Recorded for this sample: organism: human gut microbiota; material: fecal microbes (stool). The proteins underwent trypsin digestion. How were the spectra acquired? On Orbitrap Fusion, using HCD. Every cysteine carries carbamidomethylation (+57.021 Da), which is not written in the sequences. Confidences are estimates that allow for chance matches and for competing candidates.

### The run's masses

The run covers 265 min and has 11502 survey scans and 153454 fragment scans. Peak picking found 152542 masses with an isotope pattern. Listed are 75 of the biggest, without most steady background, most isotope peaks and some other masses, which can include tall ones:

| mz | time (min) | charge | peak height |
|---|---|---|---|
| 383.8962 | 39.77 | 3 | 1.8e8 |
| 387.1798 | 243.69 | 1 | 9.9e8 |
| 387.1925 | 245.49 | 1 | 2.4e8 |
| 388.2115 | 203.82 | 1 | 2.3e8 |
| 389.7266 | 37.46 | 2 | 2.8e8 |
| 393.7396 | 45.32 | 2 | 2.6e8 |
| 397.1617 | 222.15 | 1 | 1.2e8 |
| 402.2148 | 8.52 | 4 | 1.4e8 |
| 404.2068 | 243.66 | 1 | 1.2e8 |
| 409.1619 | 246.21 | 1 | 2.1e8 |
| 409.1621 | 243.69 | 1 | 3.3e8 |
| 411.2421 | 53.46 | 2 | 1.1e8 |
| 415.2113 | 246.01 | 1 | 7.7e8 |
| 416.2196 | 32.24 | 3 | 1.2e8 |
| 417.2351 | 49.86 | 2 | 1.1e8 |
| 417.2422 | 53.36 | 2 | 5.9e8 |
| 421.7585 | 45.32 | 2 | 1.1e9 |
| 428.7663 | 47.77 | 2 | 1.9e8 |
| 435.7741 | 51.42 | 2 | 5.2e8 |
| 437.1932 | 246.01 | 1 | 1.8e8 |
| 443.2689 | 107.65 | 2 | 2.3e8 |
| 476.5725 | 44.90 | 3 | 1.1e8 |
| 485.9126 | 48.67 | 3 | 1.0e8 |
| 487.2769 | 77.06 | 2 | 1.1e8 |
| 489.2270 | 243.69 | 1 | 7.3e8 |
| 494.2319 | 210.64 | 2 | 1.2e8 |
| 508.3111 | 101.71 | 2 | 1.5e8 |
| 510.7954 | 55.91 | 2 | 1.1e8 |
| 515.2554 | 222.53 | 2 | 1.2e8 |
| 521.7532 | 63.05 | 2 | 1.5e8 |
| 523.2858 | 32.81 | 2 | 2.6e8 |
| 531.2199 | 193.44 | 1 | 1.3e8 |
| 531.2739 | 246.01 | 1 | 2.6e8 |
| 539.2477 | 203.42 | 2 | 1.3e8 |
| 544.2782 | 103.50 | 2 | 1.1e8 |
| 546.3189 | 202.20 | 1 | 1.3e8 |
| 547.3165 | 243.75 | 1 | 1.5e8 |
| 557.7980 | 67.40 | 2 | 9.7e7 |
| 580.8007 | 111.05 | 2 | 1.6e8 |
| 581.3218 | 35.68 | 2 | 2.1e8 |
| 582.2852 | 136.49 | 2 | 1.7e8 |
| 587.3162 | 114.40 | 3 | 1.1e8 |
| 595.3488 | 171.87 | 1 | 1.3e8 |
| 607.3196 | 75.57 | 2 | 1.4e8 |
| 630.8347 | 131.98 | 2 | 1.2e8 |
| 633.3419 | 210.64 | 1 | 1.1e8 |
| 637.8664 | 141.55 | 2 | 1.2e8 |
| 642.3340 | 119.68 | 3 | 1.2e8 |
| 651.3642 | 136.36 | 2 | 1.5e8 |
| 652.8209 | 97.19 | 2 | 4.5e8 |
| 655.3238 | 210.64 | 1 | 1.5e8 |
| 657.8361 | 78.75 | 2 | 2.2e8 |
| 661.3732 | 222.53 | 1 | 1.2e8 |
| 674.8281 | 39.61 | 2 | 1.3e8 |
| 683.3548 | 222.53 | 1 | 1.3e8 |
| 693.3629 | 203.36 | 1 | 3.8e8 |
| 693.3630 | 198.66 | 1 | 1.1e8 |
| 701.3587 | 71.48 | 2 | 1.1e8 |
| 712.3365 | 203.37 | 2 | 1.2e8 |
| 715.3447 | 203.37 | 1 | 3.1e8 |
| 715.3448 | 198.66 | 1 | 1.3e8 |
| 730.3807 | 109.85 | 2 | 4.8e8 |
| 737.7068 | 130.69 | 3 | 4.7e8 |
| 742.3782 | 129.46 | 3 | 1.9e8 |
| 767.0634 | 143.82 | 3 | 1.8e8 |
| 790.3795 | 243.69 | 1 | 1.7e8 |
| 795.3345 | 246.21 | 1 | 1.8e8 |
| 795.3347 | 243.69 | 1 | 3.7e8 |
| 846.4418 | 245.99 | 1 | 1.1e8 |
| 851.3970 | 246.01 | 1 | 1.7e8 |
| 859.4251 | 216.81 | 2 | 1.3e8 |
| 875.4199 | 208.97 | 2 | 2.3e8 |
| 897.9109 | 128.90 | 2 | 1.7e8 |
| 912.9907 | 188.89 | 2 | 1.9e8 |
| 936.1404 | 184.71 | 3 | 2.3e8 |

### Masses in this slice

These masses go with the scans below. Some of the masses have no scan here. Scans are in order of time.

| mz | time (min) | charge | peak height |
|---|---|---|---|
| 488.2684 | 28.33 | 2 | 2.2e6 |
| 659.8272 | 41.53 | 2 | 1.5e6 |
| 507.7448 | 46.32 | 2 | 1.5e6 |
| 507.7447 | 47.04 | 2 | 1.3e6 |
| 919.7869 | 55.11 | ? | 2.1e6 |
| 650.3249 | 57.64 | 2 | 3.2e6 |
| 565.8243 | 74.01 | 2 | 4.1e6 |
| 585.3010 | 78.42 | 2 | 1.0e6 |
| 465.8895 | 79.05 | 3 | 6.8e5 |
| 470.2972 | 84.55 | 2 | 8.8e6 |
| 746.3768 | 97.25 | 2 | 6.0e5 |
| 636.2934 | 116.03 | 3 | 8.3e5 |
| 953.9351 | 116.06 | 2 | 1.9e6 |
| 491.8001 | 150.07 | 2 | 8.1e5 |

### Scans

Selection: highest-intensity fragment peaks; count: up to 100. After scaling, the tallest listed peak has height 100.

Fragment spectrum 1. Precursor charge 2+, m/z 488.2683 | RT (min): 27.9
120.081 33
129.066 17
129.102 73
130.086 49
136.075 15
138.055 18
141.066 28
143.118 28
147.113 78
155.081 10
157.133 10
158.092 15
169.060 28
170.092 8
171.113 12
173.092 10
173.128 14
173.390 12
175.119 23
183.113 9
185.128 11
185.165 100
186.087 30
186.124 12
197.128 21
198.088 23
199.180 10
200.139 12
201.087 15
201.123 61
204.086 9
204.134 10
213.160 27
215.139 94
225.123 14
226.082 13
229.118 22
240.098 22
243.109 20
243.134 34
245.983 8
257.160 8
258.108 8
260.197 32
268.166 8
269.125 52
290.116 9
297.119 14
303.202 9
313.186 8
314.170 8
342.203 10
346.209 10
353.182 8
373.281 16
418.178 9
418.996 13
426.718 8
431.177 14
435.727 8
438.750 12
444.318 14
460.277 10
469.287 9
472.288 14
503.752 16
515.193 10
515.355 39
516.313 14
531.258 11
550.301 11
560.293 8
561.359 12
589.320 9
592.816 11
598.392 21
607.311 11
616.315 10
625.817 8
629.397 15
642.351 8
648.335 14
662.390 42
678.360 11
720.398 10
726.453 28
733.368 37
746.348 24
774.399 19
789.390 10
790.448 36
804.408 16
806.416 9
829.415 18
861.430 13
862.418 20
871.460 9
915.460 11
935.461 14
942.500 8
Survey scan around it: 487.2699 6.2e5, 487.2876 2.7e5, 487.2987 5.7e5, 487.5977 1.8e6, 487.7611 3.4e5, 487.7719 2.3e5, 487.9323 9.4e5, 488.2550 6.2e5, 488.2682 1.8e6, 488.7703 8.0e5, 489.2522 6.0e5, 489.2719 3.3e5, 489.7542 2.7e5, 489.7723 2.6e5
Interpretation: ANGAM(+15.99)AALLK
Match confidence: 0.99
Competing matches: none
Peak annotations:
mz,ion
129.102,y1-H2O
130.086,y1-NH3
147.113,y1
158.092,a2
169.060,b2-NH3
186.087,b2
226.082,b3-NH3
243.109,b3
260.197,y2
290.116,int(AM(+15.99)A)
297.119,b4-NH3
373.281,y3
444.318,y4
515.193,b6-NH3
515.355,y5
598.392,y6-CH4SO
662.390,y6
726.453,y8-CH4SO
790.448,y8

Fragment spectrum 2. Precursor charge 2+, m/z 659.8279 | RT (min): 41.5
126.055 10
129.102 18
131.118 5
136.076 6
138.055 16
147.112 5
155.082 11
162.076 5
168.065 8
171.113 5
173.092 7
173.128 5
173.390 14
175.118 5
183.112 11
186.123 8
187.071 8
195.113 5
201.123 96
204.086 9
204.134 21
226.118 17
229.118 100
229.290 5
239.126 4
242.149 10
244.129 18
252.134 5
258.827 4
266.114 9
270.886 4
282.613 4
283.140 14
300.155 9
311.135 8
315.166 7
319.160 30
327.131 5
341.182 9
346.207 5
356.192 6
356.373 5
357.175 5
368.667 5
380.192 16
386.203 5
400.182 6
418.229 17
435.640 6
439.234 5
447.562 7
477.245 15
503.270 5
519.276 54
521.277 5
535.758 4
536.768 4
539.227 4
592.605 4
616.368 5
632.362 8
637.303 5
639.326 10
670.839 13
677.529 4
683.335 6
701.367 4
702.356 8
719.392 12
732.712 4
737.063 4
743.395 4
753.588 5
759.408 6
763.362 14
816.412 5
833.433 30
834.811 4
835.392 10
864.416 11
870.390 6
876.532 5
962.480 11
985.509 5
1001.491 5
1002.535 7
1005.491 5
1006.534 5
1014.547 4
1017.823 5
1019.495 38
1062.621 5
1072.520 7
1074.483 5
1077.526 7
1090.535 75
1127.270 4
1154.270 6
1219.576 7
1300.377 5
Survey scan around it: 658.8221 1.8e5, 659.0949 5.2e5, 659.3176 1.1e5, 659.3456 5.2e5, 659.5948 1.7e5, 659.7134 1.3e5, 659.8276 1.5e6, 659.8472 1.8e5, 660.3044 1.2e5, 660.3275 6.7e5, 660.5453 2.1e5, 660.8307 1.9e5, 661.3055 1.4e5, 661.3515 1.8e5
Interpretation: VEAGENSITVDGK
Match confidence: 0.99
Competing matches: none
Peak annotations:
mz,ion
129.102,y1-H2O
147.112,y1
186.123,y2-H2O
187.071,int(GE)
201.123,a2
204.134,y2
229.118,b2
300.155,b3
315.166,int(NSI)
319.160,y3
357.175,b4
418.229,y4
519.276,y5
536.768,y11-H2O(2+)
632.362,y6
719.392,y7
816.412,y8-NH3
833.433,y8
962.480,y9
1001.491,y10-H2O
1019.495,y10
1072.520,y11-H2O
1090.535,y11
1219.576,y12

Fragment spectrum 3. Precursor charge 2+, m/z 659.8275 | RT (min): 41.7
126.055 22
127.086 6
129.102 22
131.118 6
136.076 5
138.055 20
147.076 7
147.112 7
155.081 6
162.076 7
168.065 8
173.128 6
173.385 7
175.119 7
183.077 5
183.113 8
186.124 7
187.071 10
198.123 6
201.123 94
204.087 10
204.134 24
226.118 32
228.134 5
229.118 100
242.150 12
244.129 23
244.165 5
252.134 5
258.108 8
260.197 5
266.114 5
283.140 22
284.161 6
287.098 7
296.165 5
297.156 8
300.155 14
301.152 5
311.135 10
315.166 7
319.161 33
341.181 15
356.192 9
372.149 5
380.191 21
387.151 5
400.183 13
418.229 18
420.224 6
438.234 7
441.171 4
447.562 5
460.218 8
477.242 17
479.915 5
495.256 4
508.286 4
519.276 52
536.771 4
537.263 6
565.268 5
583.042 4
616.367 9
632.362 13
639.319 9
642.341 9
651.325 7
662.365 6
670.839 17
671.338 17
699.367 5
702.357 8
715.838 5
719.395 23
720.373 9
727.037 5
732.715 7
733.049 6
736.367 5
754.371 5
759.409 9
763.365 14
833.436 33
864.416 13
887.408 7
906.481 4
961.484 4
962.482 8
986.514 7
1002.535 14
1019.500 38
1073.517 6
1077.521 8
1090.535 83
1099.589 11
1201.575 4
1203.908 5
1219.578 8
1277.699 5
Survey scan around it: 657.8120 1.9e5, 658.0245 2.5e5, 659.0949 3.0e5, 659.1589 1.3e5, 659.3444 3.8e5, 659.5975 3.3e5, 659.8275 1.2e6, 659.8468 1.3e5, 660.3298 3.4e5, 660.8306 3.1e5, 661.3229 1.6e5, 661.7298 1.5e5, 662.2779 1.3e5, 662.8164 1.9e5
The same precursor as scan 2 and at about the same time. Shared peaks include that scan's y5, y6, y7, y8, y9, y10, y11 and y12.
Interpretation: VEAGENSITVDGK
Match confidence: 0.99
Competing matches: none
Peak annotations:
mz,ion
129.102,y1-H2O
147.112,y1
186.124,y2-H2O
187.071,int(GE)
201.123,a2
204.134,y2
229.118,b2
258.108,int(EAG)
297.156,int(NSI-H2O)
300.155,b3
301.152,y3-H2O
315.166,int(NSI)
319.161,y3
372.149,int(AGEN)
387.151,int(EAGE)
418.229,y4
519.276,y5
536.771,y11-H2O(2+)
537.263,y11-NH3(2+)
632.362,y6
719.395,y7
833.436,y8
962.482,y9
1019.500,y10
1073.517,y11-NH3
1090.535,y11
1201.575,y12-H2O
1219.578,y12

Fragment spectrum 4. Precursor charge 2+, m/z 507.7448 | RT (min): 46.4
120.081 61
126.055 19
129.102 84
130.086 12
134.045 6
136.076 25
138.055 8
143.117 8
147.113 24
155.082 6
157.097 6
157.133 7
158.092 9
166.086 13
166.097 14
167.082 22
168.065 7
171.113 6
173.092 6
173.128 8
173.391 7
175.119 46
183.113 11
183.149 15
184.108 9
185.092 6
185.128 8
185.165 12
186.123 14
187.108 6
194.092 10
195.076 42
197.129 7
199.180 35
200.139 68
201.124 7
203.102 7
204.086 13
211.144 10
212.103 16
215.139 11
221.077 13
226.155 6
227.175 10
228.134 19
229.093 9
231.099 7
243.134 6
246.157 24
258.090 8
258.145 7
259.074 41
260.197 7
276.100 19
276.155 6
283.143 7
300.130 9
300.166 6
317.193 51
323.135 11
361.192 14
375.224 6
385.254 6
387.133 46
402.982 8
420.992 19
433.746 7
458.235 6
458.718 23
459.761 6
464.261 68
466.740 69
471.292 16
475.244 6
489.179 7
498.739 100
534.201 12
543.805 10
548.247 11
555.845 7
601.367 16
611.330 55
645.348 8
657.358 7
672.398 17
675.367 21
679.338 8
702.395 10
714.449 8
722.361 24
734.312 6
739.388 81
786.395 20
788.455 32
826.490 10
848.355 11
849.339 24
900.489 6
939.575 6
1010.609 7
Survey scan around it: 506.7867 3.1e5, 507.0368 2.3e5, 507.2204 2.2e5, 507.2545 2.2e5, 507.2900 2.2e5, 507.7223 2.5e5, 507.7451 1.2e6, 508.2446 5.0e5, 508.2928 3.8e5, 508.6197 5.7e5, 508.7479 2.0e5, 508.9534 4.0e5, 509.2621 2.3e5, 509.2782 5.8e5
Interpretation: QM(+15.99)QFFAAR
Match confidence: 0.99
Competing matches: none
Peak annotations:
mz,ion
120.081,imm(F)
158.092,y1-NH3
175.119,y1
212.103,b2-CH4SO
246.157,y2
258.090,b2-H2O
259.074,b2-NH3
276.100,b2
300.166,y3-NH3
317.193,y3
387.133,b3-NH3
464.261,y4
498.739,precursor-H2O(2+)
534.201,b4-NH3
611.330,y5
722.361,y6-NH3
739.388,y6

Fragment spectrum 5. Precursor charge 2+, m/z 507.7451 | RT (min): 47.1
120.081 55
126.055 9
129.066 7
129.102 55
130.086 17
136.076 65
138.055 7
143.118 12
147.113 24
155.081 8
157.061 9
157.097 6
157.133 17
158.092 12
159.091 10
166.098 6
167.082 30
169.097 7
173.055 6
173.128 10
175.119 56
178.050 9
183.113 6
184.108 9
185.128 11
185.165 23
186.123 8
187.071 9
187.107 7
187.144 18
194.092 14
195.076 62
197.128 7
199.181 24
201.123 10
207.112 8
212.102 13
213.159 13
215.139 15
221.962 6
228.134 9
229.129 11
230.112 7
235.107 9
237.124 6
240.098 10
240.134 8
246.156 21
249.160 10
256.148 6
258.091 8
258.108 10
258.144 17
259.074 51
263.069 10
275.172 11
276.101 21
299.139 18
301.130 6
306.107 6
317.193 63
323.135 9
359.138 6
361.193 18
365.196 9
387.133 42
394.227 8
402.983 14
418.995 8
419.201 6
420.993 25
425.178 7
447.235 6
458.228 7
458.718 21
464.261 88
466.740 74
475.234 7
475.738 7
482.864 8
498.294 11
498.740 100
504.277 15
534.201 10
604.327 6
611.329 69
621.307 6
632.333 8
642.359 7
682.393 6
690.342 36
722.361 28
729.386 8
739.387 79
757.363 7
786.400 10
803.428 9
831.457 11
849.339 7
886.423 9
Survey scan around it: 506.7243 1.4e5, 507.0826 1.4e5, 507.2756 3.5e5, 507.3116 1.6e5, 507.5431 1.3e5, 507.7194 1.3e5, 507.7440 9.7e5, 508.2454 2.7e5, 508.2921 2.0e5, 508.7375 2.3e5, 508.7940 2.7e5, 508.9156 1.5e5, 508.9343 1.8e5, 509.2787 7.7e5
Same precursor as scan 4. The peaks in common include that scan's b2, y1, y2, y3, y4, y5 and y6.
Interpretation: QM(+15.99)QFFAAR
Match confidence: 0.99
Competing matches: none
Peak annotations:
mz,ion
120.081,imm(F)
158.092,y1-NH3
175.119,y1
212.102,b2-CH4SO
229.129,y2-NH3
246.156,y2
258.091,b2-H2O
259.074,b2-NH3
276.101,b2
317.193,y3
387.133,b3-NH3
447.235,y4-NH3
464.261,y4
498.740,precursor-H2O(2+)
534.201,b4-NH3
611.329,y5
722.361,y6-NH3
739.387,y6
886.423,y7

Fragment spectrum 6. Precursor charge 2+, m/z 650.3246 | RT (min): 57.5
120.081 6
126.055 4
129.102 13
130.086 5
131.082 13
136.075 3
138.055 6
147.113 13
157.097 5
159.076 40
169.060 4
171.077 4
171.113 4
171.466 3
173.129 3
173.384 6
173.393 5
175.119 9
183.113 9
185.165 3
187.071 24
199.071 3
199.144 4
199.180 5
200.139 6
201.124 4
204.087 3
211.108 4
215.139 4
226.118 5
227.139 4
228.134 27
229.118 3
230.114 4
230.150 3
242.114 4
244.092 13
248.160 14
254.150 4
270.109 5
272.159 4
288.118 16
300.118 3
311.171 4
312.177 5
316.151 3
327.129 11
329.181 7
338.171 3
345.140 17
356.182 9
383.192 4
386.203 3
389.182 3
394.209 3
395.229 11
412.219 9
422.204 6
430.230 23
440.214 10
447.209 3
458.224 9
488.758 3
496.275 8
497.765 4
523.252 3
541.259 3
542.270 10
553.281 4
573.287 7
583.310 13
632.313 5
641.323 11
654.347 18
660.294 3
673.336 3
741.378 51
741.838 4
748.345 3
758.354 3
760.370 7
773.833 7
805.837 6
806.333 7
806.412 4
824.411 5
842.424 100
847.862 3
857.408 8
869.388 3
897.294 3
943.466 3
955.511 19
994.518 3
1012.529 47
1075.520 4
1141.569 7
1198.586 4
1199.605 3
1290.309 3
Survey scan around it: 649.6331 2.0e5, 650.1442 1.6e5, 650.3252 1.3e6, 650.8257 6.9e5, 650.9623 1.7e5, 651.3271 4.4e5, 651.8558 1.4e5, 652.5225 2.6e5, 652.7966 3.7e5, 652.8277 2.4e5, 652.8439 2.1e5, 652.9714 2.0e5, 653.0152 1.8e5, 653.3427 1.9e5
Interpretation: TGEGLTSASTFTK
Match confidence: 0.99
Competing matches: none
Peak annotations:
mz,ion
120.081,imm(F)
129.102,y1-H2O
130.086,y1-NH3
131.082,a2
147.113,y1
159.076,b2
169.060,int(GE-H2O)
171.113,int(GL)
187.071,int(GE)
215.139,int(LT)
230.150,y2-H2O
244.092,int(GEG)
248.160,y2
254.150,int(GLT-H2O)
270.109,b3-H2O
272.159,int(GLT)
288.118,b3
327.129,b4-H2O
345.140,b4
395.229,y3
430.230,a5
440.214,b5-H2O
458.224,b5
496.275,y4
497.765,y10-H2O(2+)
541.259,b6-H2O
583.310,y5
641.323,precursor-H2O(2+)
654.347,y6
741.378,y7
824.411,y8-H2O
842.424,y8
955.511,y9
994.518,y10-H2O
1012.529,y10
1141.569,y11
1198.586,y12

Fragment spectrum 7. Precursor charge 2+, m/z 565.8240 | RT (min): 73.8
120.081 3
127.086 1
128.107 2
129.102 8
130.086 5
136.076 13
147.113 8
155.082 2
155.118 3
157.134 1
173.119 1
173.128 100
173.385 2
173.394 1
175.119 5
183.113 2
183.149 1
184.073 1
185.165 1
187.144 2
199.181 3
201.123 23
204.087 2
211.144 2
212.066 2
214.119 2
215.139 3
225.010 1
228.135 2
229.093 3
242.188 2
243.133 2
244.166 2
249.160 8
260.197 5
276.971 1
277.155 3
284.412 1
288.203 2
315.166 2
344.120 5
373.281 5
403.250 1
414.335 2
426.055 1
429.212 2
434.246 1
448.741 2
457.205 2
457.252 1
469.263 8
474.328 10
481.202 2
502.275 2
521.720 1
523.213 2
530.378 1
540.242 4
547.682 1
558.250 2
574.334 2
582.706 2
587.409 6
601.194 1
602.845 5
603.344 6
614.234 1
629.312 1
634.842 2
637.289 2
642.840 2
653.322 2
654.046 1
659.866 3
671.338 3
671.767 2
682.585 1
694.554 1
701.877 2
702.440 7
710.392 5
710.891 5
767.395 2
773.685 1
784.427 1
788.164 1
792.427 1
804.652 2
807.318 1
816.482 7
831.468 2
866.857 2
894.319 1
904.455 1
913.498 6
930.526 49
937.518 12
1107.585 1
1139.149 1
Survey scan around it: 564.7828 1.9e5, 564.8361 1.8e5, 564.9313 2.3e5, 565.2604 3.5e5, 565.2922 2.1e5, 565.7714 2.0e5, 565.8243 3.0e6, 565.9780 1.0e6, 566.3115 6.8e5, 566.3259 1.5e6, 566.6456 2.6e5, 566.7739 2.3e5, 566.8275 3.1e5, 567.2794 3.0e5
Interpretation: TVNNDITLLK
Match confidence: 0.99
Competing matches: none
Peak annotations:
mz,ion
129.102,y1-H2O
130.086,y1-NH3
147.113,y1
173.128,a2
183.113,b2-H2O
187.144,int(IT-CO)
201.123,b2
214.119,int(VN)
215.139,int(IT)
229.093,int(NN)
242.188,y2-H2O
260.197,y2
315.166,b3
344.120,int(NND)
373.281,y3
429.212,b4
457.205,int(NNDI)
457.252,y8-NH3(2+)
474.328,y4
587.409,y5
702.440,y6
816.482,y7
913.498,y8-NH3
930.526,y8

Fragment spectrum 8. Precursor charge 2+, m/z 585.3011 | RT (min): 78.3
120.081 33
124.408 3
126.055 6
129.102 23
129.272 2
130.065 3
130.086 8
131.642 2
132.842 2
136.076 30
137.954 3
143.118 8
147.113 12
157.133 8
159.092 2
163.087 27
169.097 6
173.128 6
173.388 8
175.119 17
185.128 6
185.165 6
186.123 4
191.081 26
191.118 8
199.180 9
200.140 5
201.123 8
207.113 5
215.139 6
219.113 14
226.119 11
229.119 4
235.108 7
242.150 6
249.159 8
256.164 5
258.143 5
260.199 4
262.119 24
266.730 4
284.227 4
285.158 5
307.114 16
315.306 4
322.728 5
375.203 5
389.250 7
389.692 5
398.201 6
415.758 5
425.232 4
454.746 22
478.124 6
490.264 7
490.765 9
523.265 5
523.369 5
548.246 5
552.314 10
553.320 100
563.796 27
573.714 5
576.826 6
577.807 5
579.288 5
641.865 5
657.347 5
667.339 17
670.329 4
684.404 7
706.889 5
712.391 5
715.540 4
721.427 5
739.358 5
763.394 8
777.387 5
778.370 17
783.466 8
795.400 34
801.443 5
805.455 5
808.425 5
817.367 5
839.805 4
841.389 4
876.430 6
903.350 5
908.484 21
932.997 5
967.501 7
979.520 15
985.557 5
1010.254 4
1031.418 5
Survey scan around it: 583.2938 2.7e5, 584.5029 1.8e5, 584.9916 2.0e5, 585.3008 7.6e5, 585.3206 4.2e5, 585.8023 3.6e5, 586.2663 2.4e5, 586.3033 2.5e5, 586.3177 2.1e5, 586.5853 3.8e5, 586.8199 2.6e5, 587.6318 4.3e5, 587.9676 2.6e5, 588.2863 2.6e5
Interpretation: (+43.01)-FAIQDYNKK
Match confidence: 0.90
Competing matches: none
Peak annotations:
mz,ion
120.081,imm(F)
129.102,y1-H2O
130.086,y1-NH3
136.076,imm(Y)
147.113,y1
163.087,a1
191.081,b1
262.119,b2
375.203,b3
389.250,y3
389.692,y6-NH3(2+)
398.201,y6(2+)
454.746,y7(2+)
490.264,y8(2+)
552.314,y4
667.339,y5
777.387,y6-H2O
778.370,y6-NH3
795.400,y6
908.484,y7
979.520,y8

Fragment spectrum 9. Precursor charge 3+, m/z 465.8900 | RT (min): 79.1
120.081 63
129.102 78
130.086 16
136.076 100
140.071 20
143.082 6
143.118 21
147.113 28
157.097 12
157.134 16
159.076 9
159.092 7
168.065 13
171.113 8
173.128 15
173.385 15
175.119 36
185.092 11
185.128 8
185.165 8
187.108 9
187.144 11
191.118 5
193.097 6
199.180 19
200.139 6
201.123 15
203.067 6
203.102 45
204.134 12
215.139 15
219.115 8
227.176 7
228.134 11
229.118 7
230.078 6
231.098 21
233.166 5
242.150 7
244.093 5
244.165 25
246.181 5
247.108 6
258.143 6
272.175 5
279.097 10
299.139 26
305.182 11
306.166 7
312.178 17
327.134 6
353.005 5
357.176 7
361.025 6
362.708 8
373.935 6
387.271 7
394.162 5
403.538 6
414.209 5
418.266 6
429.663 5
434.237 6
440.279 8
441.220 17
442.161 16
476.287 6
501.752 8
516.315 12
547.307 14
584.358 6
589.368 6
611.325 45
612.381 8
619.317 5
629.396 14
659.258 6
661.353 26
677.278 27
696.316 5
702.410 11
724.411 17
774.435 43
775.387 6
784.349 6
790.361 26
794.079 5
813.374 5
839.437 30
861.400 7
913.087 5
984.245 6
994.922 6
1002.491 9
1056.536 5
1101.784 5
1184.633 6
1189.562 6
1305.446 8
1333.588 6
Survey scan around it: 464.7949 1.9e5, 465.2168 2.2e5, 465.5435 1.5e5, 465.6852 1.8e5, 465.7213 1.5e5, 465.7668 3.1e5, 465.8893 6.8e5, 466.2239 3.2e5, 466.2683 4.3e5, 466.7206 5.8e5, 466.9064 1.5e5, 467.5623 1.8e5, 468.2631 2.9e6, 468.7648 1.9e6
Interpretation: TEYYDLGLEHR
Match confidence: 0.99
Competing matches: none
Peak annotations:
mz,ion
136.076,imm(Y)
175.119,y1
203.102,a2
231.098,b2
306.166,y5(2+)
312.178,y2
362.708,y6(2+)
394.162,b3
441.220,y3
442.161,int(YYD)
501.752,y8(2+)
611.325,y5
724.411,y6
839.437,y7
1002.491,y8

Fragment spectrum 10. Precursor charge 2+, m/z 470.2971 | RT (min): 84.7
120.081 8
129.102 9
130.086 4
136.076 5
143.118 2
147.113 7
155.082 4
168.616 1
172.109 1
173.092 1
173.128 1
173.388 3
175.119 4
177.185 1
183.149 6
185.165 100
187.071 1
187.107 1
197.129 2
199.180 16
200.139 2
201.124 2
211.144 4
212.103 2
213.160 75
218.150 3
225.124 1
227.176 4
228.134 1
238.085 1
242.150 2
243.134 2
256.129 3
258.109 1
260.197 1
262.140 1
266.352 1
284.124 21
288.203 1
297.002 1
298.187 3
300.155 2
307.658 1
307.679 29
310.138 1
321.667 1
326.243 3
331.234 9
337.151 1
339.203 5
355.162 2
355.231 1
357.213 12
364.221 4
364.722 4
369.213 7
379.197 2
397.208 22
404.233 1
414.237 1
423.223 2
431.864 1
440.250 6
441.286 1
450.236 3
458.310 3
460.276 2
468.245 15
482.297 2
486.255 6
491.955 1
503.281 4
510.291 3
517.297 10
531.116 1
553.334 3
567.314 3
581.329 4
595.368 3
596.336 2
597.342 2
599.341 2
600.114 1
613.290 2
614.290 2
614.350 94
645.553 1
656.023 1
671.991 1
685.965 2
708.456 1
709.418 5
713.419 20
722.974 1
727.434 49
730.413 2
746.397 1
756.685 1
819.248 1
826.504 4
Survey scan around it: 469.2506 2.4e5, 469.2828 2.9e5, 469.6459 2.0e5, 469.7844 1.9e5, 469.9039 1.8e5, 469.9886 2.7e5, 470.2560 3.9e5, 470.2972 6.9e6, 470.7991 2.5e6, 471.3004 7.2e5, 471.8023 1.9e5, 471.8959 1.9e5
Interpretation: LVLPGELAK
Match confidence: 0.99
Competing matches: none
Peak annotations:
mz,ion
129.102,y1-H2O
130.086,y1-NH3
147.113,y1
155.082,int(PG)
183.149,int(LP-CO)
185.165,a2
187.071,int(GE)
200.139,y2-H2O
201.124,y2-NH3
211.144,int(LP)
213.160,b2
218.150,y2
225.124,int(EL-H2O)
243.134,int(EL)
284.124,int(PGE)
300.155,int(GEL)
307.679,y6(2+)
326.243,b3
331.234,y3
364.221,y7(2+)
397.208,int(LPGE)
460.276,y4
468.245,int(PGELA)
517.297,y5
596.336,y6-H2O
614.350,y6
709.418,y7-H2O
727.434,y7
826.504,y8

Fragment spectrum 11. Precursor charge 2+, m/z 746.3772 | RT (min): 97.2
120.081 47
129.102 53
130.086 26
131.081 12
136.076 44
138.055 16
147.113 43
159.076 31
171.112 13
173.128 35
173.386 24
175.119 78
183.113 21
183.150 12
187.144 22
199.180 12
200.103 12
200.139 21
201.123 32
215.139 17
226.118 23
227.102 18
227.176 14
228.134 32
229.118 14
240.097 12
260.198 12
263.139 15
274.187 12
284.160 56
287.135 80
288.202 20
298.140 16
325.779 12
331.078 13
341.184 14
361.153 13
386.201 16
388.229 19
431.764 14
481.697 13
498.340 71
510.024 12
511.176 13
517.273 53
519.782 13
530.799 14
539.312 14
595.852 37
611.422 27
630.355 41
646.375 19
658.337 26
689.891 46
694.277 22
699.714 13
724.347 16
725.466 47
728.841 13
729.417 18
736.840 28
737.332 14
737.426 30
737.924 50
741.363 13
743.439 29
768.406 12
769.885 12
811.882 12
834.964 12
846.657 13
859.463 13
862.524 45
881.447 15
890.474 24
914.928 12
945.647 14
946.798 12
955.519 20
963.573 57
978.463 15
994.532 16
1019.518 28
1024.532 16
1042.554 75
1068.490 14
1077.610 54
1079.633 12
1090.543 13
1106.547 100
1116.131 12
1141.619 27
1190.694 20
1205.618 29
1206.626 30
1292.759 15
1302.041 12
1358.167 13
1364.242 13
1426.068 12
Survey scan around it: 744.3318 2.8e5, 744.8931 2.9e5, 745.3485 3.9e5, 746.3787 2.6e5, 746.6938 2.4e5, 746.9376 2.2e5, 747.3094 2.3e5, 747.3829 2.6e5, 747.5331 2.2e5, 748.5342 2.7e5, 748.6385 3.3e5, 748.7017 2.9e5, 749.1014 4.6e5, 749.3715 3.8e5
Interpretation: SAQVSEM(+15.99)ILENVR
Match confidence: 0.99
Competing matches: none
Peak annotations:
mz,ion
131.081,a2
159.076,b2
175.119,y1
274.187,y2
287.135,b3
386.201,b4
388.229,y3
517.273,y4
630.355,y5
658.337,y11-H2O(2+)
743.439,y6
890.474,y7
955.519,y8-CH4SO
1019.518,y8
1042.554,y9-CH4SO
1106.547,y9
1141.619,y10-CH4SO
1205.618,y10
1206.626,y10+i

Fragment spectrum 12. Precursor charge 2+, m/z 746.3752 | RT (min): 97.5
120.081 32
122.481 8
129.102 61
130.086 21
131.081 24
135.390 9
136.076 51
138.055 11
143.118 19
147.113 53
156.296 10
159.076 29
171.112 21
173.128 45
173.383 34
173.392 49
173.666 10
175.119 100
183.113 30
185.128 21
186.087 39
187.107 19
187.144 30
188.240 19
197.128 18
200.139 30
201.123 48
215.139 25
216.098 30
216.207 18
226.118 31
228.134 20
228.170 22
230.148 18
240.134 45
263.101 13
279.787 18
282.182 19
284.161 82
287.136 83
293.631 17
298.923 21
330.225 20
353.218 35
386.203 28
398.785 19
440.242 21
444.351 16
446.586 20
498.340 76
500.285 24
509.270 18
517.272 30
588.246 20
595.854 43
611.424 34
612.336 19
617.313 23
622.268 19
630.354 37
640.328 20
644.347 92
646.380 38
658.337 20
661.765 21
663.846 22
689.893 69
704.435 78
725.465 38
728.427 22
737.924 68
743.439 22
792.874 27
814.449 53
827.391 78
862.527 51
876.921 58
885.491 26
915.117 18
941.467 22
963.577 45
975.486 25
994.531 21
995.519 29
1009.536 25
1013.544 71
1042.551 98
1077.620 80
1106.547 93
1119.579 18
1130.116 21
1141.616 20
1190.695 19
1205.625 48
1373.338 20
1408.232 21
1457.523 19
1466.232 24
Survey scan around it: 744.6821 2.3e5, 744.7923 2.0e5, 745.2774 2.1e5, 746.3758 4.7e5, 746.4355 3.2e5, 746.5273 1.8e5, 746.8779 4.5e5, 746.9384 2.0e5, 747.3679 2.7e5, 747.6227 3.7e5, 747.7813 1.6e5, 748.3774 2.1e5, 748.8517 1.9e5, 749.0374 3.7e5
The same precursor as scan 11 and at about the same time. Recurring here: that scan's b3, b4, y1, y4, y5, y6, y9 and y10.
Interpretation: SAQVSEM(+15.99)ILENVR
Match confidence: 0.99
Competing matches: none
Peak annotations:
mz,ion
131.081,a2
159.076,b2
175.119,y1
287.136,b3
386.203,b4
517.272,y4
630.354,y5
658.337,y11-H2O(2+)
743.439,y6
975.486,b9
1042.551,y9-CH4SO
1106.547,y9
1141.616,y10-CH4SO
1205.625,y10

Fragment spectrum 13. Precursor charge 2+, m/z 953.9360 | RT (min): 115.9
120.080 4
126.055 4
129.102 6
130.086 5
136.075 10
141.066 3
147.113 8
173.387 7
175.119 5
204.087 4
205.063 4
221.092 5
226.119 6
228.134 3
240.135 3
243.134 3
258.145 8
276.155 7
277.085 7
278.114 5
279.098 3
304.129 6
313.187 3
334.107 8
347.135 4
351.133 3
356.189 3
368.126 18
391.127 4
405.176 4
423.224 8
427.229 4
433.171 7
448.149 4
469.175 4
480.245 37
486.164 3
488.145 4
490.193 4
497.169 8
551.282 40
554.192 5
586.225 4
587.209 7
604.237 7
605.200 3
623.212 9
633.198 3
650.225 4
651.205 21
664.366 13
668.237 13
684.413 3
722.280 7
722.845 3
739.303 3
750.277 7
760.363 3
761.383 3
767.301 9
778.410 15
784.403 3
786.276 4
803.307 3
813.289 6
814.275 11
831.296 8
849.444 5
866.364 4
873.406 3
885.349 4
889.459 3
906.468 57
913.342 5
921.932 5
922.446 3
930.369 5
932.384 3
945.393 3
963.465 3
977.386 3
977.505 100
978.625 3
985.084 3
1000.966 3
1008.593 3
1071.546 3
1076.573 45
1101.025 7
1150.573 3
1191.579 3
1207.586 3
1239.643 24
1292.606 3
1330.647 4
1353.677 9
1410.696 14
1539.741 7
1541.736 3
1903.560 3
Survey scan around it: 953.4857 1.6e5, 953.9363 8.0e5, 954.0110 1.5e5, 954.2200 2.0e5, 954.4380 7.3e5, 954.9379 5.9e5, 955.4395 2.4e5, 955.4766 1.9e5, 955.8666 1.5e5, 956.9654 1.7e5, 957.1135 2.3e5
Interpretation: YGM(+15.99)EGNYVAGANIAGFEK
Match confidence: 0.99
Competing matches: none
Peak annotations:
mz,ion
120.080,imm(F)
129.102,y1-H2O
130.086,y1-NH3
136.075,imm(Y)
147.113,y1
205.063,int(GM(+15.99))
221.092,b2
228.134,int(NI)
258.145,y2-H2O
276.155,y2
277.085,int(M(+15.99)E)
278.114,int(NY)
304.129,b3-CH4SO
334.107,int(GM(+15.99)E)
368.126,b3
391.127,int(GM(+15.99)EG)
405.176,int(AGFE)
423.224,y3
433.171,b4-CH4SO
448.149,int(M(+15.99)EGN)
469.175,a4
480.245,y4
490.193,b5-CH4SO
497.169,b4
551.282,y5
554.192,b5
604.237,b6-CH4SO
650.225,b6-H2O
651.205,b6-NH3
664.366,y6
668.237,b6
761.383,y7-NH3
767.301,b7-CH4SO
778.410,y7
803.307,a7
813.289,b7-H2O
814.275,b7-NH3
831.296,b7
849.444,y8
866.364,b8-CH4SO
906.468,y9
913.342,b8-NH3
921.932,precursor-CH4SO(2+)
930.369,b8
977.505,y10
1076.573,y11
1239.643,y12
1353.677,y13
1410.696,y14
1539.741,y15

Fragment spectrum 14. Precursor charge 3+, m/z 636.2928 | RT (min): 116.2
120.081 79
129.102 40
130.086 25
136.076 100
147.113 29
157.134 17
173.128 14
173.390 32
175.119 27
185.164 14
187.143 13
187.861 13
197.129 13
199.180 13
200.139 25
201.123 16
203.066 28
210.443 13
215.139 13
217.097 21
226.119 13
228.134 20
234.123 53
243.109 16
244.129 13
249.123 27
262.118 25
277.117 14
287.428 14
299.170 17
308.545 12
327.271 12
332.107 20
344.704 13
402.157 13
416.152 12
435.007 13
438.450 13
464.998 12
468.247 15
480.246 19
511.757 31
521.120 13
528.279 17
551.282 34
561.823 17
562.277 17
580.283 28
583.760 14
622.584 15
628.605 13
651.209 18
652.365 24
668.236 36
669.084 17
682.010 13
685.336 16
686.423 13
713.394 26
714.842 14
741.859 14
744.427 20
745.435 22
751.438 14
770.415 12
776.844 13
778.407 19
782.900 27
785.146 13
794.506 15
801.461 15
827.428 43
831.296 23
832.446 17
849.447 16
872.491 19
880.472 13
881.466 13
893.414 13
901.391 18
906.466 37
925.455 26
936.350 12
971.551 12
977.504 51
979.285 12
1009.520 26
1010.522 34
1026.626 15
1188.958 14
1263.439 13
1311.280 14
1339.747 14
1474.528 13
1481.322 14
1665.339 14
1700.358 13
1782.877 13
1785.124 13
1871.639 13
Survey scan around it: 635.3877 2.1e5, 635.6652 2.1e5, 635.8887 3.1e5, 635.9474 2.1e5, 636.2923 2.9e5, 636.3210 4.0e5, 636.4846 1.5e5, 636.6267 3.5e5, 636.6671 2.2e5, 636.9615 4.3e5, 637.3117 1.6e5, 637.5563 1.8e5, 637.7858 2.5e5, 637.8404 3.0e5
Same neutral mass as scan 13, at another charge and at about the same time. The peaks in common include that scan's b7, y1, y4, y5, y7, y8, y9 and y10.
Interpretation: YGM(+15.99)EGNYVAGANIAGFEK
Match confidence: 0.99
Competing matches: none
Peak annotations:
mz,ion
120.081,imm(F)
129.102,y1-H2O
130.086,y1-NH3
136.076,imm(Y)
147.113,y1
228.134,int(VAG)
243.109,int(GAN)
299.170,int(ANI)
480.246,y4
551.282,y5
651.209,b6-NH3
668.236,b6
778.407,y7
831.296,b7
849.447,y8
906.466,y9
977.504,y10

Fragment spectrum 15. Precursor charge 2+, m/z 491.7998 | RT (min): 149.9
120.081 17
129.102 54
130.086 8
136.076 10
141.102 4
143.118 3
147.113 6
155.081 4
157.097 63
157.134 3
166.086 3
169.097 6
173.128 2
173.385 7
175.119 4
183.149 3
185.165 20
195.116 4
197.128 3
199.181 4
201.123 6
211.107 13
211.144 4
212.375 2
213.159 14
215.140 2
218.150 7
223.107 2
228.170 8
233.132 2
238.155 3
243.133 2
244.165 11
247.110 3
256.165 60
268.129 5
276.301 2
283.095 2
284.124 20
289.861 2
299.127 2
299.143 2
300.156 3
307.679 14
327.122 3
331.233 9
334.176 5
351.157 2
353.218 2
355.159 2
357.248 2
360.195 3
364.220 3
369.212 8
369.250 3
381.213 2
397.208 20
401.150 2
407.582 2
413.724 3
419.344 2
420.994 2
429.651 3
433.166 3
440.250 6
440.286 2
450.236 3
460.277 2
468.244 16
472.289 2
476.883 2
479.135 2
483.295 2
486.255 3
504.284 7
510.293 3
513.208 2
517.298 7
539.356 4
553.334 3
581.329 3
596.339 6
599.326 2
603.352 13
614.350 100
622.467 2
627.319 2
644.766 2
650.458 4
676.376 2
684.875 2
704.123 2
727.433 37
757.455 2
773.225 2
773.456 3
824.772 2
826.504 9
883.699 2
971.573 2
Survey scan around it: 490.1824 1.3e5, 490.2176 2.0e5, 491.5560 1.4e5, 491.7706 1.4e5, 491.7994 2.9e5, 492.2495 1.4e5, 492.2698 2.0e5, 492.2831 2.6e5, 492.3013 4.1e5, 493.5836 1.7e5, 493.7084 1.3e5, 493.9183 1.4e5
Relative to scan 10, this peptide measures about 43.01 Da heavier. Recurring here: scan 10's y3, y4, y5, y6, y6(2+), y7, y7(2+) and y8. Moved by the same mass: that scan's b2 to 256.165, b3 to 369.250.
Interpretation: (+43.01)-LVLPGELAK
Match confidence: 0.85
Competing matches: something unlisted (confidence 0.15)
Peak annotations:
mz,ion
129.102,a1
130.086,y1-NH3
147.113,y1
155.081,int(PG)
157.097,b1
183.149,int(LP-CO)
185.165,int(VL-CO)
201.123,y2-NH3
211.144,int(LP)
213.159,int(VL)
215.140,int(EL-CO)
218.150,y2
228.170,a2
238.155,b2-H2O
243.133,int(EL)
256.165,b2
284.124,int(PGE)
300.156,int(GEL)
307.679,y6(2+)
331.233,y3
364.220,y7(2+)
369.250,b3
397.208,int(LPGE)
460.277,y4
468.244,int(PGELA)
517.298,y5
596.339,y6-H2O
614.350,y6
727.433,y7
826.504,y8

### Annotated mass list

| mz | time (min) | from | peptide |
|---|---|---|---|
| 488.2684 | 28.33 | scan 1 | ANGAM(+15.99)AALLK |
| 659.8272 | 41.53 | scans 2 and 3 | VEAGENSITVDGK |
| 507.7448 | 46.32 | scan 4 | QM(+15.99)QFFAAR |
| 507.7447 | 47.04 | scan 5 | QM(+15.99)QFFAAR |
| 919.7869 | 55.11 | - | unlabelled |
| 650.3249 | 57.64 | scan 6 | TGEGLTSASTFTK |
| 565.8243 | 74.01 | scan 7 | TVNNDITLLK |
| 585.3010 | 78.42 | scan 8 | (+43.01)-FAIQDYNKK |
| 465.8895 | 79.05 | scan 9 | TEYYDLGLEHR |
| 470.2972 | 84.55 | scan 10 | LVLPGELAK |
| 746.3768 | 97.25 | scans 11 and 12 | SAQVSEM(+15.99)ILENVR |
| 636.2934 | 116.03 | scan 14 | YGM(+15.99)EGNYVAGANIAGFEK |
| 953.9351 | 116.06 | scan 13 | YGM(+15.99)EGNYVAGANIAGFEK |
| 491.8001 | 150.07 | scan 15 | (+43.01)-LVLPGELAK |